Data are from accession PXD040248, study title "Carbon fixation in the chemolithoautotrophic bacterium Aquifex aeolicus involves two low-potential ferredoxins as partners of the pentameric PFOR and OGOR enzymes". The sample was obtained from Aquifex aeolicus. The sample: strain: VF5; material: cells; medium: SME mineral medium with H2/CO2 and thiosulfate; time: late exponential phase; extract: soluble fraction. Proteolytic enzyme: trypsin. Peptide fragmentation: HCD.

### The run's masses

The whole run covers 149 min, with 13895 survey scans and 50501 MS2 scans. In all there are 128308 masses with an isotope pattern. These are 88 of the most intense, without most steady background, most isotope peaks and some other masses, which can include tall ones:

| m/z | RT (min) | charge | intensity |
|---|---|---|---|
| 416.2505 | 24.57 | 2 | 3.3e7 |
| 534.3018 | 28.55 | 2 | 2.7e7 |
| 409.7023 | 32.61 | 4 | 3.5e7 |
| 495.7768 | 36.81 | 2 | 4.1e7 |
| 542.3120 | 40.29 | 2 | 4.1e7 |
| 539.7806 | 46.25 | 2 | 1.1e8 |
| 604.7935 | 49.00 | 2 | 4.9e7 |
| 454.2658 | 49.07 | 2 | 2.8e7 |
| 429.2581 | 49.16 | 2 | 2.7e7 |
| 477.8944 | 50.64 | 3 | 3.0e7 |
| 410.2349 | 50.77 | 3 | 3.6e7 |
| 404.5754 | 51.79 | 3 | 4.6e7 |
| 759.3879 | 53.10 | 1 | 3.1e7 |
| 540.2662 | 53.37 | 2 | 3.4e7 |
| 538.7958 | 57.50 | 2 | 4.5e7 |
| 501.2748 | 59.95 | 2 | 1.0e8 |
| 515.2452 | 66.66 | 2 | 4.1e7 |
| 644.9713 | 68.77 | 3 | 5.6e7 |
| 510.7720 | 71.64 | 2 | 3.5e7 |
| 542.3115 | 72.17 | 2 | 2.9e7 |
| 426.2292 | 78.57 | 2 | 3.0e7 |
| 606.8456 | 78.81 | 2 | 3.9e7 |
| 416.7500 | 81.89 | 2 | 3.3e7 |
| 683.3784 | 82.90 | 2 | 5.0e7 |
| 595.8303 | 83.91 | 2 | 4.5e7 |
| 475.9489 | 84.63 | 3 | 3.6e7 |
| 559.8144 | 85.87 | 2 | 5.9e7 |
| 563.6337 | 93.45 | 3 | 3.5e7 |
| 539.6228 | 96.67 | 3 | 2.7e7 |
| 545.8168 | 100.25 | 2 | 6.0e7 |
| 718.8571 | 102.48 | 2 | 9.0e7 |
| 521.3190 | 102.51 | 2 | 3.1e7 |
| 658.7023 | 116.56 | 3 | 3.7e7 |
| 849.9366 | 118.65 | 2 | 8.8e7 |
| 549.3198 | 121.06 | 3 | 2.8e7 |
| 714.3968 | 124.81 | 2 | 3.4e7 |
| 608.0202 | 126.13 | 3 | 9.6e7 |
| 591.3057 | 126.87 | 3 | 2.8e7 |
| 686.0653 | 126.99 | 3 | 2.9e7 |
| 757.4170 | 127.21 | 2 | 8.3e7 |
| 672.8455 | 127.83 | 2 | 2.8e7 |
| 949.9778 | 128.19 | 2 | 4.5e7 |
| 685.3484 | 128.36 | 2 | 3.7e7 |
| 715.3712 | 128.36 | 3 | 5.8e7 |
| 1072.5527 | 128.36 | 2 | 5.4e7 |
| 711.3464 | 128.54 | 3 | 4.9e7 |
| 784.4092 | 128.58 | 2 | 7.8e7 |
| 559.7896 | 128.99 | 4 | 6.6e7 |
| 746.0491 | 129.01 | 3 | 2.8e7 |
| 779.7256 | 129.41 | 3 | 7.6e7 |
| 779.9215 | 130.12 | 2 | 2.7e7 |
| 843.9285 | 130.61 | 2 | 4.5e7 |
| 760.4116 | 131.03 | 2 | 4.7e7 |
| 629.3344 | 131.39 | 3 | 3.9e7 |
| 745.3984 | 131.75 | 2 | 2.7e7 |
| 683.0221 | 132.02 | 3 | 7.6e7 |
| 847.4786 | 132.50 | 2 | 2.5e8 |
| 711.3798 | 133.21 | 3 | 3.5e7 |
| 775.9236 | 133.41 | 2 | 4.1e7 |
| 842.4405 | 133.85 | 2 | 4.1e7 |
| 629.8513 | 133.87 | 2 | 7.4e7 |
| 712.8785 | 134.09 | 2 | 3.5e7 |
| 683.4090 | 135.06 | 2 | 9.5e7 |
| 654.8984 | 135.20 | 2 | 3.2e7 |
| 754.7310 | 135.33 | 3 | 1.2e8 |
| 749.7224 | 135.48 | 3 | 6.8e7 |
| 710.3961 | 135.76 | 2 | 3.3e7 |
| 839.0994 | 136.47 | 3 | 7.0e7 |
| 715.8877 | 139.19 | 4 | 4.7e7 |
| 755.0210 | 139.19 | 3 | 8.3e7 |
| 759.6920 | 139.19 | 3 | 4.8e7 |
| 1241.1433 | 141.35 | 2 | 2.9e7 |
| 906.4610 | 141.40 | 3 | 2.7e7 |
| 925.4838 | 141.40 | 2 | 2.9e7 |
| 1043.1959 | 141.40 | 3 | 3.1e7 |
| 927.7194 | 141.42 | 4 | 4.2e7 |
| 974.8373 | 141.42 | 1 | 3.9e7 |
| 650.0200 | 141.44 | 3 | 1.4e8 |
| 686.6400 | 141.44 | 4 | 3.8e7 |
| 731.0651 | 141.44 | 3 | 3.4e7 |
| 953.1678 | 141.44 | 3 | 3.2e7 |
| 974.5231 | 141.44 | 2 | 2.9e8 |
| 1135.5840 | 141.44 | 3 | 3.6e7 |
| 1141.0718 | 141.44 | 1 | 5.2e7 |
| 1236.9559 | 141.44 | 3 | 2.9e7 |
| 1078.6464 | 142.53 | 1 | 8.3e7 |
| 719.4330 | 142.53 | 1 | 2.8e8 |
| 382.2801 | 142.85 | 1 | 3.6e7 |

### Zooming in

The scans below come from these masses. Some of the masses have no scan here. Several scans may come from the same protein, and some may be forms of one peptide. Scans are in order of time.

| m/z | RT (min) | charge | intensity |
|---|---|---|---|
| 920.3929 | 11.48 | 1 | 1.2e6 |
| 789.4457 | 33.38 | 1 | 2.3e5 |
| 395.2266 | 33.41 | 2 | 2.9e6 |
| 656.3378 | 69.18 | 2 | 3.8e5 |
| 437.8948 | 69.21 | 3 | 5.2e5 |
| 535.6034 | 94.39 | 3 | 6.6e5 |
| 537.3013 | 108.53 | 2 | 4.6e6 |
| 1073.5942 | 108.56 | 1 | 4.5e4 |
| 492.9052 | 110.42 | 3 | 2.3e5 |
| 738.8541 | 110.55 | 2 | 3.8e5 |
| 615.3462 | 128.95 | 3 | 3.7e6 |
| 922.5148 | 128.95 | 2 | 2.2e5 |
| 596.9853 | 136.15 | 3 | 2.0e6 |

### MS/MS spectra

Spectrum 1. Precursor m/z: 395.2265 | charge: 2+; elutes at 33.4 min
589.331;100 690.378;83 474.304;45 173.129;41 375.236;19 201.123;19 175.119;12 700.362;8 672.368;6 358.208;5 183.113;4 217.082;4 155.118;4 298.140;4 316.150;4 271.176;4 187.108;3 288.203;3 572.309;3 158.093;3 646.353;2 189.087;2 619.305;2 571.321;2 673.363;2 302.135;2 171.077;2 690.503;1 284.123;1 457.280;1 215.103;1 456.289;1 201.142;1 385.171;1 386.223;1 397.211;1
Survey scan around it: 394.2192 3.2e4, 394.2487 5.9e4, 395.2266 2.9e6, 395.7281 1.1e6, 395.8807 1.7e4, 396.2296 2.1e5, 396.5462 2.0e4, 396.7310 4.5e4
Proposed peptides:
- VTDVSLR: 99%
Assigned peaks: y(5) = 589.33, y(6) = 690.38, y(4) = 474.30, a(2) = 173.13, y(3) = 375.24, b(2) = 201.12, y(1) = 175.12, y(6)-H2O = 672.37, y(3)-NH3 = 358.21, b(2)-H2O = 183.11, int(TD) = 217.08, b(3)-H2O = 298.14, b(3) = 316.15, y(2)-NH3 = 271.18, int(VS) = 187.11, y(2) = 288.20, y(5)-NH3 = 572.31, y(1)-NH3 = 158.09, int(TD-CO) = 189.09, y(5)-H2O = 571.32, int(DVS) = 302.14, int(DVS-H2O) = 284.12, y(4)-NH3 = 457.28, int(DV) = 215.10, y(4)-H2O = 456.29, parent-H2O^2 = 386.22, b(4)-H2O = 397.21

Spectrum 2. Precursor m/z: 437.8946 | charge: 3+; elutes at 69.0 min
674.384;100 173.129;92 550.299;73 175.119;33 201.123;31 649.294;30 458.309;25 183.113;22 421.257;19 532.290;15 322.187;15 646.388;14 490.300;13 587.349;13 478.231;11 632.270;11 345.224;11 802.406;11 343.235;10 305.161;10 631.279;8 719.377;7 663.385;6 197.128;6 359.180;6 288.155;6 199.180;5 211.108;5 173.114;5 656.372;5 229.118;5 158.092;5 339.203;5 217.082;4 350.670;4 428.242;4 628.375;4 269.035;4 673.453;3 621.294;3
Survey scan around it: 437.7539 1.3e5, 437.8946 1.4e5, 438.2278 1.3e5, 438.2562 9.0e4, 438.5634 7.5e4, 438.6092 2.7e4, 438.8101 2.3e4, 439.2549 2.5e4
Proposed peptides:
- KAYDNGIEVFR: 99%
Assigned peaks: y(4) = 550.30, y(1) = 175.12, b(6) = 649.29, b(2)-NH3 = 183.11, y(3) = 421.26, y(4)-H2O = 532.29, y(2) = 322.19, b(4) = 478.23, b(6)-NH3 = 632.27, y(2)-NH3 = 305.16, b(6)-H2O = 631.28, y(5) = 663.39, y(1)-NH3 = 158.09

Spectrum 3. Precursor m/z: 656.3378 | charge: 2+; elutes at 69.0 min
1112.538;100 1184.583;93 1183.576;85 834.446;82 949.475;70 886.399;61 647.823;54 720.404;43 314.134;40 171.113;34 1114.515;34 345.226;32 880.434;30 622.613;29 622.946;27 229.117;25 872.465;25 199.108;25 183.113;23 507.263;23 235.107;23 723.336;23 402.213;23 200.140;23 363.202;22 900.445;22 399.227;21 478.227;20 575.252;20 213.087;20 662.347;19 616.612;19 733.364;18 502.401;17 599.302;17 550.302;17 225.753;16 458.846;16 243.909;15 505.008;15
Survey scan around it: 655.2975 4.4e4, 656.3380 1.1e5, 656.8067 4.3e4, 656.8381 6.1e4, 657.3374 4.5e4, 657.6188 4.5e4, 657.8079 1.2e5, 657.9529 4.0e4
Proposed peptides:
- KAYDNGIEVFR: 99%
Assigned peaks: y(9) = 1112.54, y(10) M+1 = 1184.58, y(10) = 1183.58, y(7) = 834.45, y(8) = 949.48, parent-NH3^2 = 647.82, y(6) = 720.40, int(GI) = 171.11, int(EV) = 229.12, b(2)-NH3 = 183.11, int(AY) = 235.11, b(2) = 200.14, b(3) = 363.20, int(GIEV) = 399.23, b(4) = 478.23, b(5)-NH3 = 575.25, y(4) = 550.30

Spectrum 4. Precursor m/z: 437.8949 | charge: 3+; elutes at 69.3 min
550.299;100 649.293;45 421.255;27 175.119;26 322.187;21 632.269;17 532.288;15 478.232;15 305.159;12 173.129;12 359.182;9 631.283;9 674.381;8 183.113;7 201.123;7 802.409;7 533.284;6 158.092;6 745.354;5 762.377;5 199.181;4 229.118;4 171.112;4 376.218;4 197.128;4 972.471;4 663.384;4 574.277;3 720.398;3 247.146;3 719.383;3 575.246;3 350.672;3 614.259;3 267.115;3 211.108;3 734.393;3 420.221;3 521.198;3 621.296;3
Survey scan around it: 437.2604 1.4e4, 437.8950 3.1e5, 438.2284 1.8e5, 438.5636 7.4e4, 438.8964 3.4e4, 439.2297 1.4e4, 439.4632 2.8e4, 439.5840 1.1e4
The same precursor as scan 2 and at about the same time. The peaks in common include scan 2's b(4), b(6), y(1), y(2), y(3), y(4) and y(5).
Proposed peptides:
- KAYDNGIEVFR: 99%
Assigned peaks: y(4) = 550.30, b(6) = 649.29, y(3) = 421.26, y(1) = 175.12, y(2) = 322.19, b(6)-NH3 = 632.27, y(4)-H2O = 532.29, b(4) = 478.23, y(2)-NH3 = 305.16, b(6)-H2O = 631.28, b(2)-NH3 = 183.11, int(EV-CO) = 201.12, y(1)-NH3 = 158.09, b(7)-NH3 = 745.35, b(7) = 762.38, int(EV) = 229.12, int(GI) = 171.11, b(9)-H2O = 972.47, y(5) = 663.38, y(6) = 720.40, int(VF) = 247.15, b(5)-NH3 = 575.25, int(EV-H2O) = 211.11, a(6) = 621.30

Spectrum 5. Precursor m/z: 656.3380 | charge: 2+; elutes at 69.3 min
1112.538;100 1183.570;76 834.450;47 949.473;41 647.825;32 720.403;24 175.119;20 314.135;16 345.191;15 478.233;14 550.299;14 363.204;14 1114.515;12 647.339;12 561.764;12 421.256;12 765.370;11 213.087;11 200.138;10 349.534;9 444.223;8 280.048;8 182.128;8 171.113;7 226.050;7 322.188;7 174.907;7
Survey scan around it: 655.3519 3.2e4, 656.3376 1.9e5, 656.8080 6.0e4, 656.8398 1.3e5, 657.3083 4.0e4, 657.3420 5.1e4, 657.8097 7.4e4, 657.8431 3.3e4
Same precursor as scan 3 and at about the same time. Recurring here: scan 3's b(3), b(4), y(4), y(6), y(7), y(8), y(9) and y(10).
Proposed peptides:
- KAYDNGIEVFR: 99%
Assigned peaks: y(9) = 1112.54, y(10) = 1183.57, y(7) = 834.45, y(8) = 949.47, parent-NH3^2 = 647.83, y(6) = 720.40, y(1) = 175.12, b(3)-H2O = 345.19, b(4) = 478.23, y(4) = 550.30, b(3) = 363.20, parent-H2O^2 = 647.34, y(3) = 421.26, b(2) = 200.14, b(2)-H2O = 182.13, int(GI) = 171.11, y(2) = 322.19

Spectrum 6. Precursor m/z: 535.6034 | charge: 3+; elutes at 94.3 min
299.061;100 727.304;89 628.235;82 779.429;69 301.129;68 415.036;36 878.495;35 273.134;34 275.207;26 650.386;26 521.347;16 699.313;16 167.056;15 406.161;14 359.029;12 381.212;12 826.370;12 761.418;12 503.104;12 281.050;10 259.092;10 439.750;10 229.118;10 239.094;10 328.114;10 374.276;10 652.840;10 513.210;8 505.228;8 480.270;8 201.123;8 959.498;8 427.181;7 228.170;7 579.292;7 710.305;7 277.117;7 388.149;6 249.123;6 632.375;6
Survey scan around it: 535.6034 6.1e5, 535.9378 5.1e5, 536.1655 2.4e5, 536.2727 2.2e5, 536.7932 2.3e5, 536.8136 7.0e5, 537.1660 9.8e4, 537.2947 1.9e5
Proposed peptides:
- HYPDDVVEEFVKK: 99%
Assigned peaks: b(6) = 727.30, b(5) = 628.24, y(6) = 779.43, b(2) = 301.13, y(7) = 878.50, a(2) = 273.13, y(2) = 275.21, y(5) = 650.39, y(4) = 521.35, a(6) = 699.31, int(EEF) = 406.16, y(6)-H2O^2 = 381.21, b(7) = 826.37, y(6)-H2O = 761.42, int(EE) = 259.09, y(7)^2 = 439.75, int(VE) = 229.12, int(PDD) = 328.11, y(3) = 374.28, y(11)^2 = 652.84, b(4) = 513.21, int(VEEF) = 505.23, int(VE-CO) = 201.12, int(PDDV) = 427.18, int(VK) = 228.17, int(EF) = 277.12, int(EEF-H2O) = 388.15, int(EF-CO) = 249.12, y(5)-H2O = 632.38

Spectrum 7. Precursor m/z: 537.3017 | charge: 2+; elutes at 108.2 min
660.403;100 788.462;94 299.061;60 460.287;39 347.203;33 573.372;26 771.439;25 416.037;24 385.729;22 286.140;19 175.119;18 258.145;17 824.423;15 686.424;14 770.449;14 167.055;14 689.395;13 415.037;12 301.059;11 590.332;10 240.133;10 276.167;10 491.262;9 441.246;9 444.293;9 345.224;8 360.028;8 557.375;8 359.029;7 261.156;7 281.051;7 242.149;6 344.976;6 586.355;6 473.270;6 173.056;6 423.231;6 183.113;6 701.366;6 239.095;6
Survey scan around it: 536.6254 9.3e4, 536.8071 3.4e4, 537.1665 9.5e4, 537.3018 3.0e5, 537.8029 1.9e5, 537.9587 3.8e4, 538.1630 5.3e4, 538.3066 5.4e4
Proposed peptides:
- DGIQSLLATR: 99%
Assigned peaks: y(6) = 660.40, y(7) = 788.46, y(4) = 460.29, y(3) = 347.20, y(5) = 573.37, y(7)-NH3 = 771.44, y(7)-H2O^2 = 385.73, b(3) = 286.14, y(1) = 175.12, a(3) = 258.15, y(7)-H2O = 770.45, y(2) = 276.17, int(IQ) = 242.15, b(2) = 173.06

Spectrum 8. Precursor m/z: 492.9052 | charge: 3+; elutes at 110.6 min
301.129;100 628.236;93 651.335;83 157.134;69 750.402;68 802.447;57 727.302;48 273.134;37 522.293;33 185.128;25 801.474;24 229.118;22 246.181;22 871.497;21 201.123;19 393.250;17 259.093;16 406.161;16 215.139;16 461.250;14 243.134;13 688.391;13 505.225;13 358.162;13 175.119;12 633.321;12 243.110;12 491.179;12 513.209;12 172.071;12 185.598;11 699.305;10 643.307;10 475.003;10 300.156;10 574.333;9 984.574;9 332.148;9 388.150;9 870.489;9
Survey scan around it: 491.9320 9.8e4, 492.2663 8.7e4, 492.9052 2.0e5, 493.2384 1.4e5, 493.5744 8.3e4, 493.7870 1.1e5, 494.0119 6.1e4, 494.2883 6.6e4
Relative to scan 6, this peptide measures about 128.09 Da lighter. Shared peaks include scan 6's b(2), b(4), b(5) and b(6). Moved by the same mass: that scan's y(3) to 246.18 (y(2) here), y(4) to 393.25 (y(3) here), y(5) to 522.29 (y(4) here), y(6) to 651.34 (y(5) here), y(7) to 750.40 (y(6) here).
Proposed peptides:
- HYPDDVVEEFVK: 99%
Assigned peaks: b(2) = 301.13, b(5) = 628.24, y(5) = 651.34, y(6) = 750.40, b(6) = 727.30, a(2) = 273.13, y(4) = 522.29, int(VE) = 229.12, y(2) = 246.18, int(VE-CO) = 201.12, y(3) = 393.25, int(EE) = 259.09, int(EEF) = 406.16, int(VEEF) = 505.23, int(VEE) = 358.16, y(5)-H2O = 633.32, int(YPDD) = 491.18, b(4) = 513.21, a(6) = 699.31, int(EEF-H2O) = 388.15

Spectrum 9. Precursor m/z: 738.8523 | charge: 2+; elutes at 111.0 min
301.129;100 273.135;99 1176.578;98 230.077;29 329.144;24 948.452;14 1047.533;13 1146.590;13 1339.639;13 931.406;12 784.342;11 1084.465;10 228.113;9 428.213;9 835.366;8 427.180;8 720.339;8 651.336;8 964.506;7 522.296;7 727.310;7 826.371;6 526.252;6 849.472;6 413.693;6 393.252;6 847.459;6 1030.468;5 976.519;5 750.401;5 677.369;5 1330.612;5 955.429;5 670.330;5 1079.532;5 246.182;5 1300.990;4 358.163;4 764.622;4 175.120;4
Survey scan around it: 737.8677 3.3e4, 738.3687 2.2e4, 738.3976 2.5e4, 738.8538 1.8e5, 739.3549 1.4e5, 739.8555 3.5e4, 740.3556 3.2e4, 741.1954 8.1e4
Same neutral mass as scan 8, at another charge and at about the same time. The peaks in common include that scan's b(2), b(6), y(2), y(3), y(4), y(5) and y(6).
Proposed peptides:
- HYPDDVVEEFVK: 99%
Assigned peaks: b(2) = 301.13, a(2) = 273.14, y(10) = 1176.58, y(11) = 1339.64, b(9) = 1084.47, y(5) = 651.34, y(8) = 964.51, y(4) = 522.30, b(6) = 727.31, b(7) = 826.37, int(PDDVV) = 526.25, y(7) = 849.47, b(7)^2 = 413.69, y(3) = 393.25, y(6) = 750.40, b(11) = 1330.61, b(8) = 955.43, y(11)^2 = 670.33, y(9) = 1079.53, y(2) = 246.18, int(VEE) = 358.16

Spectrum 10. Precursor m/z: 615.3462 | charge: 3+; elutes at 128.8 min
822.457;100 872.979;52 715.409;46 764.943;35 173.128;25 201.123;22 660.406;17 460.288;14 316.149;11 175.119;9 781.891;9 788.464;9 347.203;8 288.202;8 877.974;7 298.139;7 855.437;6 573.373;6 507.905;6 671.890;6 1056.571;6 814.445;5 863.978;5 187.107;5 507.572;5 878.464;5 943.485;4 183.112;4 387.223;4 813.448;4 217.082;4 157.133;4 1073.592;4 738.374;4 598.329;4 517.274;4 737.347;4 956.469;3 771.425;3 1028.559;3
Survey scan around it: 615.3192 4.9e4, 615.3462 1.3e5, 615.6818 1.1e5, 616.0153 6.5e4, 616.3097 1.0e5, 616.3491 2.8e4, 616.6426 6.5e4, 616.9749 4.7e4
Against scan 7, this peptide measures about 770.43 Da heavier. The peaks in common include that scan's y(1), y(3), y(4), y(5), y(6) and y(7). Shifted by that mass: that scan's b(2) to 943.49 (b(9) here), b(3) to 1056.57 (b(10) here).
Proposed peptides:
- VTDVSLRDGIQSLLATR: 99%
Assigned peaks: y(15)^2 = 822.46, y(16)^2 = 872.98, y(13)^2 = 715.41, y(14)^2 = 764.94, a(2) = 173.13, b(2) = 201.12, y(6) = 660.41, y(4) = 460.29, b(3) = 316.15, y(1) = 175.12, y(7) = 788.46, y(3) = 347.20, b(3)-H2O = 298.14, y(5) = 573.37, y(12)^2 = 671.89, b(10) = 1056.57, y(16)-H2O^2 = 863.98, int(VS) = 187.11, b(9) = 943.49, b(2)-H2O = 183.11, y(15)-H2O^2 = 813.45, int(TD) = 217.08, y(10) = 1073.59

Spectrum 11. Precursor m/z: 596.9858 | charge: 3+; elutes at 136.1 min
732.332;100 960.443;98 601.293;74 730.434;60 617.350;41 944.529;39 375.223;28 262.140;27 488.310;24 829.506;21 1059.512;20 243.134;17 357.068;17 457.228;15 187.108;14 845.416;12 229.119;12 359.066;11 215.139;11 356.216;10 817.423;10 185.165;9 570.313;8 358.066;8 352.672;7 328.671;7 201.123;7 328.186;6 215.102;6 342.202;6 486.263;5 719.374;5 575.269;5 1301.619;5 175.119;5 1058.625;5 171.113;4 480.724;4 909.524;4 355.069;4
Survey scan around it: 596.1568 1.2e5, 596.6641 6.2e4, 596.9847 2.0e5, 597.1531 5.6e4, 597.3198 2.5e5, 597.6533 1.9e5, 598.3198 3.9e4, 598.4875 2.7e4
Proposed peptides:
- VRTEDMLDVIEILDK: 99%
Assigned peaks: b(6) = 732.33, b(8) = 960.44, b(5) = 601.29, y(6) = 730.43, y(5) = 617.35, y(8) = 944.53, y(3) = 375.22, y(2) = 262.14, y(4) = 488.31, y(7) = 829.51, b(9) = 1059.51, int(IE) = 243.13, int(DVIE) = 457.23, int(DV-CO) = 187.11, b(7) = 845.42, int(LD) = 229.12, int(IE-CO) = 215.14, int(IEI) = 356.22, a(7) = 817.42, int(LD-CO) = 201.12, int(LDV) = 328.19, int(DV) = 215.10, int(VIE) = 342.20, b(4) = 486.26, b(8)^2 = 480.72

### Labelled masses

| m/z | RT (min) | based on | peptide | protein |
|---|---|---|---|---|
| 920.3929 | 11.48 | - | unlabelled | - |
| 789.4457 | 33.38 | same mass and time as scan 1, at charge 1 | VTDVSLR | oadA |
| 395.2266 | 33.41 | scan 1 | VTDVSLR | oadA |
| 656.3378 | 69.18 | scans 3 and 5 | KAYDNGIEVFR | oadA |
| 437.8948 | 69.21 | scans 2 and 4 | KAYDNGIEVFR | oadA |
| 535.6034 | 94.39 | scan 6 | HYPDDVVEEFVKK | oadA |
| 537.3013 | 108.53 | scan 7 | DGIQSLLATR | oadA |
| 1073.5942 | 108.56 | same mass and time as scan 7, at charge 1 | DGIQSLLATR | oadA |
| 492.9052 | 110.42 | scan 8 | HYPDDVVEEFVK | oadA |
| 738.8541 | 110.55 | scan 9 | HYPDDVVEEFVK | oadA |
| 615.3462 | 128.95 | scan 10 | VTDVSLRDGIQSLLATR | oadA |
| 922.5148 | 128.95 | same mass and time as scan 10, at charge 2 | VTDVSLRDGIQSLLATR | oadA |
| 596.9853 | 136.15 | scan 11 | VRTEDMLDVIEILDK | oadA |

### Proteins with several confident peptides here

- Scans 1, 2, 3, 4, 5, 6, 7, 8, 9, 10 and 11: 7 peptides of Oxaloacetate decarboxylase alpha chain (oadA, O67544). These scans cover residues 6-37 and 92-114 of its 620 residues.